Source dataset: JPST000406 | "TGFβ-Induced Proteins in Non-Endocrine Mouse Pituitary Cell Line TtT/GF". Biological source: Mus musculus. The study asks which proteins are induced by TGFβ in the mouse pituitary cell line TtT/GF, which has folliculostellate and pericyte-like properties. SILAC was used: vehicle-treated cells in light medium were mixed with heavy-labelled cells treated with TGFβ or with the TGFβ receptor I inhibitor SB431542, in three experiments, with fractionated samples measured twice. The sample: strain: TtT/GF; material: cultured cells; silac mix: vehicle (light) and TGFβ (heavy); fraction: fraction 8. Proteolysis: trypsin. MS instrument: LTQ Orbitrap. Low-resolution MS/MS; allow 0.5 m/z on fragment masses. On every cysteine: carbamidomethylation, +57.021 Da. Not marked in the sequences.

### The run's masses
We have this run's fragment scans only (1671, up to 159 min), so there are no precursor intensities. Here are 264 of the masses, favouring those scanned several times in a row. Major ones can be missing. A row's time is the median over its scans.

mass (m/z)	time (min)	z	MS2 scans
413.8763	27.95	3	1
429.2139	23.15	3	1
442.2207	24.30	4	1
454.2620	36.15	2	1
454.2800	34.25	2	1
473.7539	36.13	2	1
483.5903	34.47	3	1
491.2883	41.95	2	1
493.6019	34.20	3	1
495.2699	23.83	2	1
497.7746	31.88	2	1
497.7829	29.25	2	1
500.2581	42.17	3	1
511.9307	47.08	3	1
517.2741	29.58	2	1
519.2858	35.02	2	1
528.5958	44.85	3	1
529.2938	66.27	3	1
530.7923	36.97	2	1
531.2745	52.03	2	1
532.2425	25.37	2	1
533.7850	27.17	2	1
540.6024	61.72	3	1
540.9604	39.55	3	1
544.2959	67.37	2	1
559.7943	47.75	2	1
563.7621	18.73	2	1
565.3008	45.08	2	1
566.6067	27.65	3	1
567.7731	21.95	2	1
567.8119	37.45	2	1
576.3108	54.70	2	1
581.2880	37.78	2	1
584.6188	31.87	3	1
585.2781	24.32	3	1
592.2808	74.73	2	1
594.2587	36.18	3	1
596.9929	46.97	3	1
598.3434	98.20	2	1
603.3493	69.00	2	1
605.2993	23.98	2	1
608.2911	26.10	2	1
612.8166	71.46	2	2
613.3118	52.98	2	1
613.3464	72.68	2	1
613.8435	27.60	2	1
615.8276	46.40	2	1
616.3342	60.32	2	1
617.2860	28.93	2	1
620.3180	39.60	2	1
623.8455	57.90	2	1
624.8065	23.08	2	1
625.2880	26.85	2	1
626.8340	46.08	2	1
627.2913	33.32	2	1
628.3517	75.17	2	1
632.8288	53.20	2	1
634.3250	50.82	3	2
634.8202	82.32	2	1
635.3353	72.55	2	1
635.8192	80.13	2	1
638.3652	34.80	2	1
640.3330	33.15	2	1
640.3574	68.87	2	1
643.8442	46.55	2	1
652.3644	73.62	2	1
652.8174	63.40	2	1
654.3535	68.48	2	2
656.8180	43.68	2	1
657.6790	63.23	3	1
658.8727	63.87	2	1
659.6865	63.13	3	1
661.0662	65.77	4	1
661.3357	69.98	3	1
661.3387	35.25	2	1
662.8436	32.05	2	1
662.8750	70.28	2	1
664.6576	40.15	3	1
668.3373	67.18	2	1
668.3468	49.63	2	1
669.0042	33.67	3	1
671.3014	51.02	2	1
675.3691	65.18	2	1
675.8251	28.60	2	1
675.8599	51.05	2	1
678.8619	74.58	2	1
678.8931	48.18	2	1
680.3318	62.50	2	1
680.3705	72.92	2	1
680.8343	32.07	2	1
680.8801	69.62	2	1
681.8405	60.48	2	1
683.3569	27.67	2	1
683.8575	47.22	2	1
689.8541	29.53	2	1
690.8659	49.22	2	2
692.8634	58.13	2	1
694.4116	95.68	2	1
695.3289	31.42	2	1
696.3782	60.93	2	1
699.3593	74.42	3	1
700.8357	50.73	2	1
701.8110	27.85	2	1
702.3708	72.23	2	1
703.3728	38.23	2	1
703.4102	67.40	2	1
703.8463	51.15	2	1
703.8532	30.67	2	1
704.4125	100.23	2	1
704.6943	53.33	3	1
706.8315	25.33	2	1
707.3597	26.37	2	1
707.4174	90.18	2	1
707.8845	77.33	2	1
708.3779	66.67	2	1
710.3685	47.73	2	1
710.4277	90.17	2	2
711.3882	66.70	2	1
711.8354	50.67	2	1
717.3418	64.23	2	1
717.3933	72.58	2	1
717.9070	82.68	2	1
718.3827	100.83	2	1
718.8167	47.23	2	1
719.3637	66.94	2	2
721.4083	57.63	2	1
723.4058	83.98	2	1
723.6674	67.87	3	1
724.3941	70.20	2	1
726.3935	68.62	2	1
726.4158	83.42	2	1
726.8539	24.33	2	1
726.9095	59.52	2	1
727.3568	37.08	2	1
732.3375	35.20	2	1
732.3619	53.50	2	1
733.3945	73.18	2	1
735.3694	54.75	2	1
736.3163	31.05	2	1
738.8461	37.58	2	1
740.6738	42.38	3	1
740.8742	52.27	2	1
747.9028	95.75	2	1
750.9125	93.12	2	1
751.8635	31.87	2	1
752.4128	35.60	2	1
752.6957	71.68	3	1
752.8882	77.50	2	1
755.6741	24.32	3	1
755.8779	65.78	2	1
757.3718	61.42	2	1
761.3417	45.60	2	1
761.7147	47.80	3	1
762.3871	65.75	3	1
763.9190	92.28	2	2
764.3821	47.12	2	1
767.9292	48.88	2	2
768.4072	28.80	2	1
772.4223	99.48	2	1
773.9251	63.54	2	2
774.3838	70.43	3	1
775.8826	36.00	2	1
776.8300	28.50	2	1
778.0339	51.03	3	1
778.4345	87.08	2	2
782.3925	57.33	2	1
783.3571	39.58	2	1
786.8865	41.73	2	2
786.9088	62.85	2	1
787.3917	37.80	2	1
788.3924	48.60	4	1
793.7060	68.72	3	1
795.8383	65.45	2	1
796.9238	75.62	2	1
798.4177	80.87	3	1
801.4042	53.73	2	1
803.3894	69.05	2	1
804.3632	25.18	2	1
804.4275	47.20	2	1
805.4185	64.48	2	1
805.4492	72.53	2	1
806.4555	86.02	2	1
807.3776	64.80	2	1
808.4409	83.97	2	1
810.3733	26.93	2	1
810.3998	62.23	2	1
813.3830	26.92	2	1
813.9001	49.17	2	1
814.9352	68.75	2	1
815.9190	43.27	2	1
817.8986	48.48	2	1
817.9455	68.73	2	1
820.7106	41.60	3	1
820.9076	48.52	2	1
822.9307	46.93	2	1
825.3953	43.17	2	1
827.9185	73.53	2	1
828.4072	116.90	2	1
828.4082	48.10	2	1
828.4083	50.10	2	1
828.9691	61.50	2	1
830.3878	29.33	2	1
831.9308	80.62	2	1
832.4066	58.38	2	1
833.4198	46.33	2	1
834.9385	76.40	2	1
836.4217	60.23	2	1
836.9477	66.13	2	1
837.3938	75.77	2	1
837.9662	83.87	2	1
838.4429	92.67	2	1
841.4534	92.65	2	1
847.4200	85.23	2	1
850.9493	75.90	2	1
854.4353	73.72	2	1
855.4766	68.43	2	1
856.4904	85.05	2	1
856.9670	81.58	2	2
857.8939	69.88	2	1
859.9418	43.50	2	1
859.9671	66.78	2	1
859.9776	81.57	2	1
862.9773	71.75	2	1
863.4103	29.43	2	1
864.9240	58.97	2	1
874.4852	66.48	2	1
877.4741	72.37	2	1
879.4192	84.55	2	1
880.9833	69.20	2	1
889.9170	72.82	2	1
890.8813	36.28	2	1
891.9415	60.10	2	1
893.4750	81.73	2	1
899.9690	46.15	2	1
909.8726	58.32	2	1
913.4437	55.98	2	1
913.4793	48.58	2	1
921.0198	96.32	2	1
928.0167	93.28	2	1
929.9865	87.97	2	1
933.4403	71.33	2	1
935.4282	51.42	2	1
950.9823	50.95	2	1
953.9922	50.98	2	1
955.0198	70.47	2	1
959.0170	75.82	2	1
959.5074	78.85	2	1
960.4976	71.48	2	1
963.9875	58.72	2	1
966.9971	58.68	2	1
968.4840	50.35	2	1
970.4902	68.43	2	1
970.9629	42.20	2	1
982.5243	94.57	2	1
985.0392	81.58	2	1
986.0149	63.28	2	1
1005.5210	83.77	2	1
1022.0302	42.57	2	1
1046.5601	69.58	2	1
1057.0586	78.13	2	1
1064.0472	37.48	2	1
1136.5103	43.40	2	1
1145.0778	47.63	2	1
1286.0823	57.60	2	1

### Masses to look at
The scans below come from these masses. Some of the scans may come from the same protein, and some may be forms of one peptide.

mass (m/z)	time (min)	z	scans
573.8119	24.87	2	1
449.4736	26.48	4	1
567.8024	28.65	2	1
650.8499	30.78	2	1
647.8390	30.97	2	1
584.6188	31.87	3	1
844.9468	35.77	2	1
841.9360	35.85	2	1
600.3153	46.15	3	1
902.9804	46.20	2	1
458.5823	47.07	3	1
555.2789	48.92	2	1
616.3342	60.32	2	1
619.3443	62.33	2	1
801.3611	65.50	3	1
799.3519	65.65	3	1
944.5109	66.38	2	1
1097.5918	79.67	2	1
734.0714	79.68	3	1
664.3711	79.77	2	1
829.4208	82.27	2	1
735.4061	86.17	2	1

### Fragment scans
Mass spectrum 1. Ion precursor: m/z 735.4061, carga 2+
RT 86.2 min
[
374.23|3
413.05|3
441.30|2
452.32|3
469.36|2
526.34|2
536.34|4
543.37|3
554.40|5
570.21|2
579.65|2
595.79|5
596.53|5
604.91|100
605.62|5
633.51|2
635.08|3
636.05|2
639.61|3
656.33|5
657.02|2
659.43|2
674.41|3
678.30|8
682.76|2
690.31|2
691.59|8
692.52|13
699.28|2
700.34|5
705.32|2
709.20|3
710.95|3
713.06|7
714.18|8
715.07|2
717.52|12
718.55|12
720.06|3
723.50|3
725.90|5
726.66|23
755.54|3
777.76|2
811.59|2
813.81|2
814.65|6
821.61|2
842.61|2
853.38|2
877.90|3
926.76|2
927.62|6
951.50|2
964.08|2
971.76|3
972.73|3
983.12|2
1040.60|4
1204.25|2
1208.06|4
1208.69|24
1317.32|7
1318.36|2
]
Assigned peaks:
700.34 y6
927.62 y8 +LN
1040.60 y9 +L
1208.69 y11 +PA
604.91 y11^2
543.37 b5
656.33 b6 +L
526.34 b5-NH3
726.66 precursor-H2O^2
Call: NFPALLNTGEFLK[Label:13C(6)]
Confidence in the match: 99%
Other possibilities: none found
From: Kelch-like protein 9 (Klhl9, Q6ZPT1)

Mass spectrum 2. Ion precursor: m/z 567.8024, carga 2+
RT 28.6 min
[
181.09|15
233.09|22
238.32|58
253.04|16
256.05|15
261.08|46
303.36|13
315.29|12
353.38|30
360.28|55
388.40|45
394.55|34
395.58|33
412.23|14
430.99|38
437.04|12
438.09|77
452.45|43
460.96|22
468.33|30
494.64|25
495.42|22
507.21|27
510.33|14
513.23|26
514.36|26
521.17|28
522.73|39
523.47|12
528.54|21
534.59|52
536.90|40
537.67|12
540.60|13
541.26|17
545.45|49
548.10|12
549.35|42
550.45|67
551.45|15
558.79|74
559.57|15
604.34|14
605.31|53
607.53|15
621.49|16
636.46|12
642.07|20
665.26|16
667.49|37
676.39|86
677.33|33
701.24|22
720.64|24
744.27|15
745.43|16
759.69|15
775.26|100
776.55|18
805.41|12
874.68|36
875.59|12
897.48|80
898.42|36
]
Assigned peaks:
181.09 y1 +R[Label:13C(6)]
238.32 y2 +G
353.38 y3 +D
468.33 y4 +D
605.31 y5 +H
303.36 y5^2
676.39 y6 +A
775.26 y7 +V
388.40 y7^2
874.68 y8 +V
261.08 b2 +FL
360.28 b3 +V
667.49 b6 +VAH
897.48 b8 +DD
558.79 precursor-H2O^2
677.33 y6 13C
875.59 y8 13C
898.42 b8 13C
Call: FLVVAHDDGR[Label:13C(6)]
Confidence in the match: 99%
Other possibilities: none found
From: Fascin (Fscn1, Q61553)

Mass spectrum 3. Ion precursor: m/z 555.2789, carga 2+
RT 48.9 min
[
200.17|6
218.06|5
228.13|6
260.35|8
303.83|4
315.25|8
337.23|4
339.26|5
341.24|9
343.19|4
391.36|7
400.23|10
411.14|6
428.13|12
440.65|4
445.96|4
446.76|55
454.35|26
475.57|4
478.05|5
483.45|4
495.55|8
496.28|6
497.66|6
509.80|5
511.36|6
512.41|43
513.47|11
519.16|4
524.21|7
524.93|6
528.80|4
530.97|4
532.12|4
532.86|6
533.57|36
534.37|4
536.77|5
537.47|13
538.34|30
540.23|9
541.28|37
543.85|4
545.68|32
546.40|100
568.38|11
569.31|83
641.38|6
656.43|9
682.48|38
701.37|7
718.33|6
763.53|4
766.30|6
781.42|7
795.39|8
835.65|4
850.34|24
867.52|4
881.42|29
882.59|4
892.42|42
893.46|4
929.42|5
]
Assigned peaks:
341.24 y2 +CR[Label:13C(6)]
454.35 y3 +L
569.31 y4 +D
682.48 y5 +I
795.39 y6 +L
892.42 y7 +P
446.76 y7^2
218.06 b2 +CG
315.25 b3 +P
428.13 b4 +L
541.28 b5 +I
656.43 b6 +D
929.42 b8 +LC
200.17 b2-H2O
400.23 a4
546.40 precursor-H2O^2
893.46 y7 13C
Call: CGPLIDLCR[Label:13C(6)]
Confidence in the match: 99%
Other possibilities: none found
From: Threonine--tRNA ligase 1, cytoplasmic (Tars1, Q9D0R2)

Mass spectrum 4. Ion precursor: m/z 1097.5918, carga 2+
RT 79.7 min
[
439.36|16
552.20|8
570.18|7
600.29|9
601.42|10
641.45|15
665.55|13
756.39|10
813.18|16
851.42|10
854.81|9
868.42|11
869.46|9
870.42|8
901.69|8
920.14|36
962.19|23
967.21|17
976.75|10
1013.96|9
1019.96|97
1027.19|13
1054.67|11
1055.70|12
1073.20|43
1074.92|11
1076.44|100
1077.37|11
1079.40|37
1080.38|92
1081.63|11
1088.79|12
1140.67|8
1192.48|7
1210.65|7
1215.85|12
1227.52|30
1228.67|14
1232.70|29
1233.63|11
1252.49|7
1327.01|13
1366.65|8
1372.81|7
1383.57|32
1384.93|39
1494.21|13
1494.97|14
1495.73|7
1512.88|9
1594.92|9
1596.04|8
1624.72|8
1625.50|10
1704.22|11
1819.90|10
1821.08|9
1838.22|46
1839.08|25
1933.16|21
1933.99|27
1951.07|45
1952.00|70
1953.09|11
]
Assigned peaks:
600.29 y5
1227.52 y11
1383.57 y13 +GV
756.39 y14^2 +Q
1624.72 y15 +L
813.18 y15^2
920.14 y17^2 +TL
1952.00 y18 +L
976.75 y18^2
570.18 b5
868.42 b8 +LQG
1232.70 b11 +VHQ
1594.92 b15
1951.07 b18 +QDI
1210.65 y11-NH3
1366.65 y13-NH3
439.36 b4-H2O
552.20 b5-H2O
665.55 b6-H2O
851.42 b8-NH3
1372.81 b13-H2O
1819.90 b17-H2O
1088.79 precursor-H2O^2
1228.67 y11 13C
1233.63 b11 13C
1596.04 b15 13C
1821.08 b17-H2O 13C
1953.09 y18 13C
Call: EILTLLQGVHQGTGFQDIPK
Confidence in the match: 99%
Other possibilities: none found
From: Translin (Tsn, Q62348)

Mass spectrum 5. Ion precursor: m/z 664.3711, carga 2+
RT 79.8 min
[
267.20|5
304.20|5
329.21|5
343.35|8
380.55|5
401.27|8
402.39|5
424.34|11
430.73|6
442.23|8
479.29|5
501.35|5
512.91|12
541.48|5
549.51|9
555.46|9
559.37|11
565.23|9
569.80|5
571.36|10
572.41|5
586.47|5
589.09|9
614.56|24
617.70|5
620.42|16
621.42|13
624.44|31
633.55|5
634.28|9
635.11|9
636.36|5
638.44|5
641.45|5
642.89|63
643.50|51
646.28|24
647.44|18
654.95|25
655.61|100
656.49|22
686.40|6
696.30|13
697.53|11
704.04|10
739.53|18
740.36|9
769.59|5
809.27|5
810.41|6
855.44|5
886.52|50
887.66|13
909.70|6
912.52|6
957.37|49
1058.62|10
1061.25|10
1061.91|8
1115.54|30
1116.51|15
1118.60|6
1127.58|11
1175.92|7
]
Assigned peaks:
267.20 y3 +GGK[Label:13C(6)]
380.55 y4 +L
624.44 y6 +PF
739.53 y7 +D
886.52 y8 +F
957.37 y9 +A
479.29 y9^2
1058.62 y10 +T
1115.54 y11 +G
442.23 b5
1118.60 b11
549.51 y11-H2O^2
424.34 b5-H2O
571.36 b6-H2O
686.40 b7-H2O
343.35 a4
655.61 precursor-H2O^2
740.36 y7 13C
887.66 y8 13C
1116.51 y11 13C
Call: VLGTAFDPFLGGK[Label:13C(6)]
Confidence in the match: 99%
Other possibilities: none found
From: Heat shock protein 105 kDa (Hsph1, Q61699)

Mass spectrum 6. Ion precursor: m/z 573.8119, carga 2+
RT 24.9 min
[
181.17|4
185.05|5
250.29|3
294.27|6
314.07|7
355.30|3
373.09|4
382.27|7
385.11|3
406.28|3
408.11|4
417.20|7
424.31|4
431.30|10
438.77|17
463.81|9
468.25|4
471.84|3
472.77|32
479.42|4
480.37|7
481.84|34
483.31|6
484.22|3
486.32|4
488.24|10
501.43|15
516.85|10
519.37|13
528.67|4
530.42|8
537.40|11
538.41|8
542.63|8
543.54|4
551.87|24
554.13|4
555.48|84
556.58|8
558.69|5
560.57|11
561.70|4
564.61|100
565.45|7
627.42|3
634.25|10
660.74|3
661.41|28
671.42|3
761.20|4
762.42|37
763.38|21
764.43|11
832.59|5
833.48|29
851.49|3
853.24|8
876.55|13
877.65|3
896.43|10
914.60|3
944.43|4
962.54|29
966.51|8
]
Assigned peaks:
181.17 y1 +R[Label:13C(6)]
294.27 y2 +I
431.30 y3 +H
661.41 y5 +TE
762.42 y6 +T
833.48 y7 +A
962.54 y8 +E
481.84 y8^2
185.05 b2 +AL
314.07 b3 +E
385.11 b4 +A
486.32 b5 +T
966.51 b9
944.43 y8-H2O
472.77 y8-H2O^2
468.25 b5-H2O
564.61 precursor-H2O^2
763.38 y6 13C
Call: ALEATTEHIR[Label:13C(6)]
Confidence in the match: 99%
Other possibilities: none found
From: Talin-1 (Tln1, P26039)

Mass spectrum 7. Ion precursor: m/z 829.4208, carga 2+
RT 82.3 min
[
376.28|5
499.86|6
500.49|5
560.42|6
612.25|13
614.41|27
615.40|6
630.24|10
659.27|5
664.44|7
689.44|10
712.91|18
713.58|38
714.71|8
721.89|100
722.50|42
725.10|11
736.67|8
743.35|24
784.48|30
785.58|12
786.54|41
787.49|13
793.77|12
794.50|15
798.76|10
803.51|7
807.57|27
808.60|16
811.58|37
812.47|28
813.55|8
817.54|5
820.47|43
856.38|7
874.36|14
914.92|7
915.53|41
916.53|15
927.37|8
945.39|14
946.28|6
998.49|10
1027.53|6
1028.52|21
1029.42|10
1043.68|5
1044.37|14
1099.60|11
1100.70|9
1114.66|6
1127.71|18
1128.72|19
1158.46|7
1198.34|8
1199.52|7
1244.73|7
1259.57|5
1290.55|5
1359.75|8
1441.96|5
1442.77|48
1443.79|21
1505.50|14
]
Assigned peaks:
500.49 y4
614.41 y5 +N
713.58 y6 +V
784.48 y7 +A
915.53 y8 +M
1028.52 y9 +I
1099.60 y10 +A
1442.77 y13 +PDM
721.89 y13^2
630.24 b6
743.35 b7 +I
874.36 b8 +M
945.39 b9 +A
1044.37 b10 +V
1158.46 b11 +N
1259.57 b12 +T
664.44 y12-H2O^2
712.91 y13-H2O^2
612.25 b6-H2O
856.38 b8-H2O
927.37 b9-H2O
1027.53 b10-NH3
820.47 precursor-H2O^2
615.40 y5 13C
714.71 y6 13C
785.58 y7 13C
916.53 y8 13C
946.28 b9 13C
1029.42 y9 13C
1100.70 y10 13C
1443.79 y13 13C
Call: SQPDMAIMAVNTFVK[Label:13C(6)]
Confidence in the match: 99%
Other possibilities: none found
From: AP-1 complex subunit beta-1 (Ap1b1, O35643)

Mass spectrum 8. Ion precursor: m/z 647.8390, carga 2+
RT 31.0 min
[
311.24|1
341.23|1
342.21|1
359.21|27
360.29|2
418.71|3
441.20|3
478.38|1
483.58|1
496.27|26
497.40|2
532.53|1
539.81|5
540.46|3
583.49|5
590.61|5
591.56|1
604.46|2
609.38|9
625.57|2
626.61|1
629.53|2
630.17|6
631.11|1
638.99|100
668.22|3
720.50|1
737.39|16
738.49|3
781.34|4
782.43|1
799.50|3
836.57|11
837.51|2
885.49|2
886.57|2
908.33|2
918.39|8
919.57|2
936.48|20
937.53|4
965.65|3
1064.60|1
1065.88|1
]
Assigned peaks:
359.21 y3 +PSR
496.27 y4 +H
609.38 y5 +I
737.39 y6 +Q
836.57 y7 +V
418.71 y7^2
965.65 y8 +E
539.81 y9^2 +L
583.49 y10^2 +S
799.50 b7
936.48 b8 +H
441.20 b4-H2O
668.22 b6-H2O
781.34 b7-H2O
918.39 b8-H2O
638.99 precursor-H2O^2
360.29 y3 13C
497.40 y4 13C
738.49 y6 13C
837.51 y7 13C
937.53 b8 13C
Call: ESLEVQIHPSR
Confidence in the match: 99%
Other possibilities: none found
From: Basement membrane-specific heparan sulfate proteoglycan core protein (Hspg2, Q05793)

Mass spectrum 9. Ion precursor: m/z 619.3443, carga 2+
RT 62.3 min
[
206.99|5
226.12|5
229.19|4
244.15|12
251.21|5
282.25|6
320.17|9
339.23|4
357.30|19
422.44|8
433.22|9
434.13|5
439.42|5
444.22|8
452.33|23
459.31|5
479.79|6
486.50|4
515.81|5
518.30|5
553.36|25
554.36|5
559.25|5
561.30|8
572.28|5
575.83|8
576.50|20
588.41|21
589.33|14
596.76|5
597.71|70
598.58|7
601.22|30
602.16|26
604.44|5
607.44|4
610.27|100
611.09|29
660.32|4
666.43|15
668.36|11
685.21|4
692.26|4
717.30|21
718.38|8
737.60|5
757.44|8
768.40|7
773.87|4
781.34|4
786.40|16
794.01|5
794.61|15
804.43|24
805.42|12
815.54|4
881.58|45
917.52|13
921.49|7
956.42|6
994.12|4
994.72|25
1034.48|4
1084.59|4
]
Assigned peaks:
282.25 y2 +TR[Label:13C(6)]
452.33 y4 +GL
553.36 y5 +T
666.43 y6 +L
737.60 y7 +A
794.61 y8 +G
881.58 y9 +S
994.72 y10 +L
244.15 b2 +NE
357.30 b3 +L
444.22 b4 +S
572.28 b6 +GA
786.40 b8 +LT
956.42 b10 +GL
226.12 b2-H2O
339.23 b3-H2O
668.36 b7-NH3
768.40 b8-H2O
610.27 precursor-H2O^2
Call: NELSGALTGLTR[Label:13C(6)]
Confidence in the match: 99%
Other possibilities: none found
From: Threonine--tRNA ligase 1, cytoplasmic (Tars1, Q9D0R2)

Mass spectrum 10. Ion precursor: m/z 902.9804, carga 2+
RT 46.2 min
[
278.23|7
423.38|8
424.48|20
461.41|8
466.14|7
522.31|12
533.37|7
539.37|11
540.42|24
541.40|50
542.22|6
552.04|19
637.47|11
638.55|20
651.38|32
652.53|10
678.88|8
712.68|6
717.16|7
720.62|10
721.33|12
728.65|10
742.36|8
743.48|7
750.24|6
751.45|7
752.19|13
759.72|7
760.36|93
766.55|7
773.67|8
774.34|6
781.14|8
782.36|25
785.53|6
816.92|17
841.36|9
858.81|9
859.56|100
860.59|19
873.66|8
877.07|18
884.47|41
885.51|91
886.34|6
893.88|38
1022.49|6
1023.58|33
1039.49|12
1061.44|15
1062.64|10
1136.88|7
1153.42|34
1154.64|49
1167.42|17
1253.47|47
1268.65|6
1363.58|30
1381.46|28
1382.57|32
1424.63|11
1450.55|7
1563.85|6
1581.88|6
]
Assigned peaks:
424.48 y4
638.55 y6 +TI
766.55 y7 +Q
1023.58 y9 +EQ
1154.64 y10 +M
1253.47 y11 +V
1382.57 y12 +E
760.36 y13^2 +H
816.92 y14^2 +I
423.38 b4
552.04 b5 +E
651.38 b6 +V
782.36 b7 +M
1039.49 b9 +EQ
1167.42 b10 +Q
1268.65 b11 +T
1381.46 b12 +I
1581.88 b14 +SI
751.45 y13-H2O^2
1022.49 b9-NH3
1363.58 b12-H2O
1450.55 b13-H2O
1563.85 b14-H2O
893.88 precursor-H2O^2
652.53 b6 13C
Call: TAIHEVMEQQTISIAK[Label:13C(6)]
Confidence in the match: 99%
Other possibilities: none found
From: DNA replication licensing factor MCM7 (Mcm7, Q61881)

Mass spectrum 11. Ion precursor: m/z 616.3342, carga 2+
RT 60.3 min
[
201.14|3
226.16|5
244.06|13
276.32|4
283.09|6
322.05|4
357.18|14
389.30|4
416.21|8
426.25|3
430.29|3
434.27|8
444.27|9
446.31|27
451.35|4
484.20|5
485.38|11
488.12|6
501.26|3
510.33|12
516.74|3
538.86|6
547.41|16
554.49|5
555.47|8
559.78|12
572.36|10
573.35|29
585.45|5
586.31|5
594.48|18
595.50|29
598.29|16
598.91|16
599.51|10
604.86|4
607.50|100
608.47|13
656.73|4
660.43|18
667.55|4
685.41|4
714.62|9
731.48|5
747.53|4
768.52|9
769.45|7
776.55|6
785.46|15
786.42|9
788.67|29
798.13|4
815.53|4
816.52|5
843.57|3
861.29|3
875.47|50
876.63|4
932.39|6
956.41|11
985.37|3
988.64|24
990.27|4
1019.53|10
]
Against scan 9, the neutral mass is about 6.02 Da lighter. The peaks in common include scan 9's b2, b3, b4, b6 and b10. Shifted by that mass: that scan's y2 to 276.32, y4 to 446.31, y5 to 547.41, y6 to 660.43, y7 to 731.48.
Assigned peaks:
276.32 y2 +TR
389.30 y3 +L
446.31 y4 +G
547.41 y5 +T
660.43 y6 +L
731.48 y7 +A
788.67 y8 +G
875.47 y9 +S
988.64 y10 +L
244.06 b2 +NE
357.18 b3 +L
444.27 b4 +S
501.26 b5 +G
572.36 b6 +A
685.41 b7 +L
843.57 b9 +TG
956.41 b10 +L
226.16 b2-H2O
426.25 b4-H2O
484.20 b5-NH3
768.52 b8-H2O
416.21 a4
607.50 precursor-H2O^2
876.63 y9 13C
Call: NELSGALTGLTR
Confidence in the match: 99%
Other possibilities: none found
From: Threonine--tRNA ligase 1, cytoplasmic (Tars1, Q9D0R2)

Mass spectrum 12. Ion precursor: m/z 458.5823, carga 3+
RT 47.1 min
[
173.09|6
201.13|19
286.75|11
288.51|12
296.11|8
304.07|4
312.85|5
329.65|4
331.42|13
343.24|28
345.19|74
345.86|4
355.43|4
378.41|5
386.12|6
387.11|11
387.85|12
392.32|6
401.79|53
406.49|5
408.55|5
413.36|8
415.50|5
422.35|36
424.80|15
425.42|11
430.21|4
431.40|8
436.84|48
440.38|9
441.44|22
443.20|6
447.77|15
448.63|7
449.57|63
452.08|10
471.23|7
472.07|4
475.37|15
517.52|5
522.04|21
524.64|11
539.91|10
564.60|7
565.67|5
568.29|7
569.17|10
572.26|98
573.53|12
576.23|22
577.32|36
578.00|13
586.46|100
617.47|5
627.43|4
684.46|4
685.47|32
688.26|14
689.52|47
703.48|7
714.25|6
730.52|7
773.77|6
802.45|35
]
Assigned peaks:
296.11 y2 +DR[Label:13C(6)]
425.42 y3 +E
572.26 y4 +F
286.75 y4^2
685.47 y5 +I
343.24 y5^2
576.23 b4
689.52 b5 +L
345.19 b5^2
802.45 b6 +I
401.79 b6^2
475.37 b7^2 +F
539.91 b8^2 +E
Call: R[Label:13C(6)]HEFLIFEDR[Label:13C(6)]
Confidence in the match: 99%
Other possibilities: none found
From: Uridine 5'-monophosphate synthase (Umps, P13439)

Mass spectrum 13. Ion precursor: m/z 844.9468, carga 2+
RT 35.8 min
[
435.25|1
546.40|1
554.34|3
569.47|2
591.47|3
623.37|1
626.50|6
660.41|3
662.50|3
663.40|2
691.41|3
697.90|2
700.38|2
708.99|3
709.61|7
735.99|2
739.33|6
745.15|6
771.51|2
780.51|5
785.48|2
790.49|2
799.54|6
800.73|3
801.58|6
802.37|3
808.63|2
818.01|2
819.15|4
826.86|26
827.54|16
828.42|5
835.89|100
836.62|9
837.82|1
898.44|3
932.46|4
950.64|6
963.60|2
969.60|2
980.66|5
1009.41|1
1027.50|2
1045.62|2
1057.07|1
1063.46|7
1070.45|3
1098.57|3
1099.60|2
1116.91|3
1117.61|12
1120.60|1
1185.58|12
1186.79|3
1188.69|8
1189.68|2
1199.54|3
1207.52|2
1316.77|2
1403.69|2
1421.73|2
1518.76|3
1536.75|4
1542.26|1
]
Assigned peaks:
569.47 y5
626.50 y6 +G
739.33 y7 +L
980.66 y9 +QI
1117.61 y10 +H
1188.69 y11 +A
1316.77 y12 +Q
745.15 y14^2 +AT
780.51 y15^2 +A
950.64 b9
1063.46 b10 +L
1120.60 b11 +G
1207.52 b12 +S
1421.73 b14 +TI
1536.75 b15 +D
963.60 y9-NH3
554.34 b6-H2O
691.41 b7-H2O
932.46 b9-H2O
1045.62 b10-H2O
1403.69 b14-H2O
1518.76 b15-H2O
835.89 precursor-H2O^2
Call: EAATQAHQILGSTIDK[Label:13C(6)]
Confidence in the match: 99%
Other possibilities: none found
From: Glutamine--tRNA ligase (Qars1, Q8BML9)

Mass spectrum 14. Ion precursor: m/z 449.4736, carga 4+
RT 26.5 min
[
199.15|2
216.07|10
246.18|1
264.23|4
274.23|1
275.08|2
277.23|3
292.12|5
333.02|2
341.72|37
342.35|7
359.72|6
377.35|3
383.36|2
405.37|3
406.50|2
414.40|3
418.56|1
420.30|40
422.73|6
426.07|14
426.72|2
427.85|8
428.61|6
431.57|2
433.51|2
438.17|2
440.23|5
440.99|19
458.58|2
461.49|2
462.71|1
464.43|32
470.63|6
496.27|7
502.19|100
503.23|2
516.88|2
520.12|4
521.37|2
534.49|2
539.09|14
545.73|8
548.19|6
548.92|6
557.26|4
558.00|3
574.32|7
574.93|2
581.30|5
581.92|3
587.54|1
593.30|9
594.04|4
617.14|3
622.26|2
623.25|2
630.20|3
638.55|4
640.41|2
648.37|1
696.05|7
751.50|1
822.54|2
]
Assigned peaks:
341.72 y5^2
574.32 y9^2
638.55 y10^2 +Q
426.07 y10^3
696.05 y11^2 +D
464.43 y11^3
545.73 y13^3 +MI
292.12 b2 +CM
520.12 b4 +ID
557.26 b9^2
502.19 y12^3 or b4-H2O
539.09 y8^2 or b13^3
Call: CMIDQAHQEER[Label:13C(6)]PIR[Label:13C(6)]
Confidence in the match: 99%
Other possibilities: none found
From: Eukaryotic translation initiation factor 3 subunit K (Eif3k, Q9DBZ5)

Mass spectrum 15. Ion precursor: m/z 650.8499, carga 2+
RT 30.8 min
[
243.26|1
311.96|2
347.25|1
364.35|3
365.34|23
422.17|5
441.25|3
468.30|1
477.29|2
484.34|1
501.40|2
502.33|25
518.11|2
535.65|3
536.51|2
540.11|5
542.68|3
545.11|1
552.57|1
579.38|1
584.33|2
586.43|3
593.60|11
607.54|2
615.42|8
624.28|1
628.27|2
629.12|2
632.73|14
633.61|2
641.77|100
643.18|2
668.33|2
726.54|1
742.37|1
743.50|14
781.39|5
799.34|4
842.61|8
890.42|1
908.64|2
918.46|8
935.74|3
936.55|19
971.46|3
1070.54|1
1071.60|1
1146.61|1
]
Compared with scan 8, this peptide measures about 6.02 Da heavier. Recurring here: that scan's b7 and b8. Moved by the same mass: that scan's y3 to 365.34, y4 to 502.33, y5 to 615.42, y6 to 743.50, y7 to 842.61.
Assigned peaks:
365.34 y3 +PSR[Label:13C(6)]
502.33 y4 +H
615.42 y5 +I
743.50 y6 +Q
842.61 y7 +V
971.46 y8 +E
586.43 y10^2 +SL
799.34 b7
936.55 b8 +H
441.25 b4-H2O
781.39 b7-H2O
918.46 b8-H2O
641.77 precursor-H2O^2
Call: ESLEVQIHPSR[Label:13C(6)]
Confidence in the match: 99%
Other possibilities: none found
From: Basement membrane-specific heparan sulfate proteoglycan core protein (Hspg2, Q05793)

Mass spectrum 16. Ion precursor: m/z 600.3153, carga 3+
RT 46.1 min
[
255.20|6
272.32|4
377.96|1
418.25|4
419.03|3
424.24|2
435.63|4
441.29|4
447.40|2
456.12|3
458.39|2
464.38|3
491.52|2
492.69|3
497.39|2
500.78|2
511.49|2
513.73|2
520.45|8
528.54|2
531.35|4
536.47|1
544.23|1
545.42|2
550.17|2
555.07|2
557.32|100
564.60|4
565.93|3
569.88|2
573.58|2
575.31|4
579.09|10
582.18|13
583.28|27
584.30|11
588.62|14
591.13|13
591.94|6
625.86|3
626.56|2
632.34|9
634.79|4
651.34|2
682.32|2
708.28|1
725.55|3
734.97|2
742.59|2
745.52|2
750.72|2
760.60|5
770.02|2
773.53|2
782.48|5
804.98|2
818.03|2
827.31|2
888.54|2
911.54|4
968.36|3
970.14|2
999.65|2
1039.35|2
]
Relative to scan 10, this peptide measures about 6.02 Da lighter. Shared peaks include that scan's b6. Moved by the same mass: that scan's y4 to 418.25, y6 to 632.34, y7 to 760.60.
Assigned peaks:
418.25 y4
531.35 y5 +I
632.34 y6 +T
760.60 y7 +Q
651.34 b6
911.54 b8 +ME
520.45 b9^2 +Q
634.79 b11^2 +QT
Call: TAIHEVMEQQTISIAK
Confidence in the match: 99%
Other possibilities: none found
From: DNA replication licensing factor MCM7 (Mcm7, Q61881)

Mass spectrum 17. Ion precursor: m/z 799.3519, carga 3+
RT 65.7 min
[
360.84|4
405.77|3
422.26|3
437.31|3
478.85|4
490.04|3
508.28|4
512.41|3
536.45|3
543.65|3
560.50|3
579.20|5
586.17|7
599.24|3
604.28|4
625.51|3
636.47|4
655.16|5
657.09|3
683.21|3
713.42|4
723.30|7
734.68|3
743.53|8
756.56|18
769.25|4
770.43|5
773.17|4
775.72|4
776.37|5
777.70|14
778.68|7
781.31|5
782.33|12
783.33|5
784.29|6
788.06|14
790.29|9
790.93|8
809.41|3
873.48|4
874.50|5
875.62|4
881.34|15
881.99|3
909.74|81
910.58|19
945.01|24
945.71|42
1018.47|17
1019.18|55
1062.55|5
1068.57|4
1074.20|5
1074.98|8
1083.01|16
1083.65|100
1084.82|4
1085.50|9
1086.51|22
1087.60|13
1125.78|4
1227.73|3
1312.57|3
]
Assigned peaks:
809.41 y7
599.24 y10^2 +IQF
743.53 y12^2 +CQ
881.34 y14^2 +FQ
909.74 y15^2 +G
945.01 y16^2 +A
1018.47 y17^2 +F
1083.01 y18^2 +E
508.28 b4
579.20 b5 +A
1312.57 b11
Call: ACEFAGFQCQIQFGPHNEQK
Confidence in the match: 99%
Other possibilities: none found
From: Talin-1 (Tln1, P26039)

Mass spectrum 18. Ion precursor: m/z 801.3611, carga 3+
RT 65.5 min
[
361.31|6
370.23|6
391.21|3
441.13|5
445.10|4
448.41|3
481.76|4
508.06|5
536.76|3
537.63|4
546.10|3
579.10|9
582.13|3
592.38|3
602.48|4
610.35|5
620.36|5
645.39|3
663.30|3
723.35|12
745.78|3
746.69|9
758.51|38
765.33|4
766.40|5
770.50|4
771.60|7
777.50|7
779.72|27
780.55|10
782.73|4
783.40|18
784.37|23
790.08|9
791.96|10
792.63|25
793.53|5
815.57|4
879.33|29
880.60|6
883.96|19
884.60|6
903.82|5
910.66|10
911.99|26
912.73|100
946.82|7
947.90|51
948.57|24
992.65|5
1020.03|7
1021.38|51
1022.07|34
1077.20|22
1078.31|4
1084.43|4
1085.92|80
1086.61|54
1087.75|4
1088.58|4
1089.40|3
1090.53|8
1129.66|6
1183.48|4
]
Relative to scan 17, the neutral mass is about 6.03 Da heavier. Shared peaks include scan 17's b5. Moved by the same mass, divided by the ion's charge: that scan's y7 to 815.57, y10^2 to 602.48, y12^2 to 746.69, y14^2 to 883.96, y15^2 to 912.73.
Assigned peaks:
758.51 y6
815.57 y7 +G
1090.53 y9 +QF
602.48 y10^2 +I
746.69 y12^2 +CQ
883.96 y14^2 +FQ
912.73 y15^2 +G
947.90 y16^2 +A
1021.38 y17^2 +F
1085.92 y18^2 +E
361.31 b3 +ACE
579.10 b5 +FA
783.40 b7 +GF
1077.20 y18-H2O^2
765.33 b7-H2O
Call: ACEFAGFQCQIQFGPHNEQK[Label:13C(6)]
Confidence in the match: 99%
Other possibilities: none found
From: Talin-1 (Tln1, P26039)

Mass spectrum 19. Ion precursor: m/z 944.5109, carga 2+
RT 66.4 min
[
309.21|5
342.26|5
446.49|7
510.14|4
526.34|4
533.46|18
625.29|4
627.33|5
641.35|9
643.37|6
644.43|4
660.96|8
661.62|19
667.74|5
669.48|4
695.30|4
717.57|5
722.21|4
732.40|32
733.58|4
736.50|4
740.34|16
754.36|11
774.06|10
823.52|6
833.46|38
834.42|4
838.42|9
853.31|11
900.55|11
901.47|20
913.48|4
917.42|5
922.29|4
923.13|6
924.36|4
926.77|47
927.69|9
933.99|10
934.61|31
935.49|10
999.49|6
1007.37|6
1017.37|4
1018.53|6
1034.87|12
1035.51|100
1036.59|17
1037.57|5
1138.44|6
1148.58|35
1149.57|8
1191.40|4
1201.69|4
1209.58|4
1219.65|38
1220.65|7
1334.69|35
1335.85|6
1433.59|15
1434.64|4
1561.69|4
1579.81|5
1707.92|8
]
Assigned peaks:
309.21 y2 +QR[Label:13C(6)]
446.49 y3 +H
533.46 y4 +S
661.62 y5 +Q
732.40 y6 +A
833.46 y7 +T
934.61 y8 +T
1035.51 y9 +T
1148.58 y10 +I
1219.65 y11 +A
1334.69 y12 +D
667.74 y12^2
1433.59 y13 +V
717.57 y13^2
774.06 y14^2 +I
838.42 y15^2 +E
342.26 b3 +IVE
669.48 b6 +IVD
740.34 b7 +A
853.31 b8 +I
1579.81 b15
1707.92 b16 +Q
643.37 y5-H2O
917.42 y8-NH3
1017.37 y9-H2O
1018.53 y9-NH3
1201.69 y11-H2O
1209.58 b12-H2O
1561.69 b15-H2O
526.34 a5
641.35 a6
733.58 y6 13C
834.42 y7 13C
1036.59 y9 13C
1149.57 y10 13C
1220.65 y11 13C
1335.85 y12 13C
1434.64 y13 13C
Call: IVEIVDAITTTAQSHQR[Label:13C(6)]
Confidence in the match: 99%
Other possibilities: none found
From: ATP-dependent 6-phosphofructokinase, muscle type (Pfkm, P47857)

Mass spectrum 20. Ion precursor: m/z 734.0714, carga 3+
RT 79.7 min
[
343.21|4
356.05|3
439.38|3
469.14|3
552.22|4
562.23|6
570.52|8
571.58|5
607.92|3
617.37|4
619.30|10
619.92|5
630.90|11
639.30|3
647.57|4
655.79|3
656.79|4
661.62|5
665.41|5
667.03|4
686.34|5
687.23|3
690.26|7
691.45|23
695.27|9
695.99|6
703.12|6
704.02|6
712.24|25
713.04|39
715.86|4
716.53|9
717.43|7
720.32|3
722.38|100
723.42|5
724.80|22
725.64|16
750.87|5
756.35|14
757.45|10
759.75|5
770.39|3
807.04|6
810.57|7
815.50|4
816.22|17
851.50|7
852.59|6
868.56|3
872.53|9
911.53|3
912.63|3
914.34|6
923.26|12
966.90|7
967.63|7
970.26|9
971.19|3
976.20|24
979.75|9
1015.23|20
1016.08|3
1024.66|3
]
Relative to scan 4, the neutral mass is about 6.02 Da heavier. Shared peaks include scan 4's b5 and b8. Moved by the same mass, divided by the ion's charge: scan 4's y15^2 to 816.22, y17^2 to 923.26, y18^2 to 979.75.
Assigned peaks:
810.57 y7
911.53 y8 +T
667.03 y12^2
816.22 y15^2 +LQG
872.53 y16^2 +L
923.26 y17^2 +T
979.75 y18^2 +L
691.45 y19^3 +I
570.52 b5
868.56 b8 +LQG
967.63 b9 +V
724.80 b14^2
976.20 b18^2
1024.66 b19^2 +P
Call: EILTLLQGVHQGTGFQDIPK[Label:13C(6)]
Confidence in the match: 99%
Other possibilities: none found
From: Translin (Tsn, Q62348)

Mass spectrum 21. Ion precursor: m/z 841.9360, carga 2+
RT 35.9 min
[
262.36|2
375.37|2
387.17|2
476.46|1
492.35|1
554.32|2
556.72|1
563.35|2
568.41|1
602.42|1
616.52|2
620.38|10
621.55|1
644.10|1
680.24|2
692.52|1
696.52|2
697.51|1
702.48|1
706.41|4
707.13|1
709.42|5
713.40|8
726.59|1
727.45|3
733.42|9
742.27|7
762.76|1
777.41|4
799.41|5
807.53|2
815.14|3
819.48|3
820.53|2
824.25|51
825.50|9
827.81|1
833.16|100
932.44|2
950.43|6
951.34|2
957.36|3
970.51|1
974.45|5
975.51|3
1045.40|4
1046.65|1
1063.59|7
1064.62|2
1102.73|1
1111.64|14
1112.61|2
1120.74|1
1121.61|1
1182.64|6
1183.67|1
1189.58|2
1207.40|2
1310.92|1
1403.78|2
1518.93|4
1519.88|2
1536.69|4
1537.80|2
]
Compared with scan 13, the neutral mass is about 6.02 Da lighter. The peaks in common include scan 13's b9, b10 and b15. Shifted by that mass: that scan's y5 to 563.35, y6 to 620.38, y7 to 733.42, y9 to 974.45, y10 to 1111.64.
Assigned peaks:
375.37 y3 +IDK
563.35 y5 +ST
620.38 y6 +G
733.42 y7 +L
974.45 y9 +QI
1111.64 y10 +H
1182.64 y11 +A
706.41 y13^2 +TQ
777.41 y15^2 +AA
709.42 b7
950.43 b9 +QI
1063.59 b10 +L
1536.69 b15
554.32 b6-H2O
819.48 b8-H2O
932.44 b9-H2O
833.16 precursor-H2O^2
621.55 y6 13C
951.34 b9 13C
975.51 y9 13C
1064.62 b10 13C
1112.61 y10 13C
1183.67 y11 13C
1537.80 b15 13C
Call: EAATQAHQILGSTIDK
Confidence in the match: 99%
Other possibilities: none found
From: Glutamine--tRNA ligase (Qars1, Q8BML9)

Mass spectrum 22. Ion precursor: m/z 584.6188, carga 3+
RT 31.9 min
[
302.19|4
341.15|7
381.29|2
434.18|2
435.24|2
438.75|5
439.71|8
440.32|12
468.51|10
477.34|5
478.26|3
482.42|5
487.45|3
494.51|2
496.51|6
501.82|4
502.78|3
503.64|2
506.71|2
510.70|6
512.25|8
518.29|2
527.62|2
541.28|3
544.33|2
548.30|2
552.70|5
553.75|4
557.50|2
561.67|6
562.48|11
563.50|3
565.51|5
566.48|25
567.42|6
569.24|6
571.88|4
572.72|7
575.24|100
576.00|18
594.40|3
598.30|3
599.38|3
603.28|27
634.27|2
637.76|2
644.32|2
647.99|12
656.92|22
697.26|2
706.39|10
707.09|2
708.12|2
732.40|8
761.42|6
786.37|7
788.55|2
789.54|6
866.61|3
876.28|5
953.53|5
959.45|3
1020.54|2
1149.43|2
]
Assigned peaks:
341.15 y2 +CR[Label:13C(6)]
440.32 y3 +V
603.28 y4 +Y
732.40 y5 +E
789.54 y6 +G
496.51 y8^2 +DS
594.40 y10^2 +PV
565.51 b5
761.42 b7 +PV
482.42 b9^2 +DS
1020.54 b10 +G
575.24 b11^2 +E
656.92 b12^2 +Y
706.39 b13^2 +V
786.37 b14^2 +C
548.30 b5-NH3
566.48 b11-H2O^2
647.99 b12-H2O^2
Call: LHQVSPVDSGEYVCR[Label:13C(6)]
Confidence in the match: 99%
Other possibilities: none found
From: a variant or close relative of Basement membrane-specific heparan sulfate proteoglycan core protein (Hspg2, Q05793)

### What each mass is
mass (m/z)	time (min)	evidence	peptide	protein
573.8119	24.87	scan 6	ALEATTEHIR[Label:13C(6)]	Tln1
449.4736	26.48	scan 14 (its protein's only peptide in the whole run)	CMIDQAHQEER[Label:13C(6)]PIR[Label:13C(6)]	Eif3k (rests on one peptide)
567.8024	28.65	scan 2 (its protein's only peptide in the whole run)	FLVVAHDDGR[Label:13C(6)]	Fscn1 (rests on one peptide)
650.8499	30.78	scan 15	ESLEVQIHPSR[Label:13C(6)]	Hspg2
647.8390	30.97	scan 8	ESLEVQIHPSR	Hspg2
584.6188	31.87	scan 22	LHQVSPVDSGEYVCR[Label:13C(6)]	a variant or close relative of Hspg2
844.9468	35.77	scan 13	EAATQAHQILGSTIDK[Label:13C(6)]	Qars1
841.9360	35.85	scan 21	EAATQAHQILGSTIDK	Qars1
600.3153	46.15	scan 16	TAIHEVMEQQTISIAK	Mcm7
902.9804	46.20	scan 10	TAIHEVMEQQTISIAK[Label:13C(6)]	Mcm7
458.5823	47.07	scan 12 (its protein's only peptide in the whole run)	R[Label:13C(6)]HEFLIFEDR[Label:13C(6)]	Umps (rests on one peptide)
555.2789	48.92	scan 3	CGPLIDLCR[Label:13C(6)]	Tars1
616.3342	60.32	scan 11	NELSGALTGLTR	Tars1
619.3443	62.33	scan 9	NELSGALTGLTR[Label:13C(6)]	Tars1
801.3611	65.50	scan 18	ACEFAGFQCQIQFGPHNEQK[Label:13C(6)]	Tln1
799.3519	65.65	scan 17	ACEFAGFQCQIQFGPHNEQK	Tln1
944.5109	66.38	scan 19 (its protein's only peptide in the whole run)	IVEIVDAITTTAQSHQR[Label:13C(6)]	Pfkm (rests on one peptide)
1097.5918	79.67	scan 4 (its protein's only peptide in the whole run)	EILTLLQGVHQGTGFQDIPK	Tsn (rests on one peptide)
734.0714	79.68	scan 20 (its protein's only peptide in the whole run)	EILTLLQGVHQGTGFQDIPK[Label:13C(6)]	Tsn (rests on one peptide)
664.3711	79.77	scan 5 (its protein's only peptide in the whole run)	VLGTAFDPFLGGK[Label:13C(6)]	Hsph1 (rests on one peptide)
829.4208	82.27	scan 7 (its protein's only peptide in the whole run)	SQPDMAIMAVNTFVK[Label:13C(6)]	Ap1b1 (rests on one peptide)
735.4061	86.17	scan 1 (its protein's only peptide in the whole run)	NFPALLNTGEFLK[Label:13C(6)]	Klhl9 (rests on one peptide)

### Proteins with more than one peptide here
- Scans 3, 9 and 11: 2 peptides of Threonine--tRNA ligase 1, cytoplasmic (Tars1, Q9D0R2). These scans cover residues 253-261 and 442-453 of its 722 residues.
- Scans 6, 17 and 18: 2 peptides of Talin-1 (Tln1, P26039). These scans cover residues 235-254 and 2145-2154 of its 2541 residues.
- Scans 8, 15 and 22: 2 peptides of Basement membrane-specific heparan sulfate proteoglycan core protein (Hspg2, Q05793) or of its close relatives.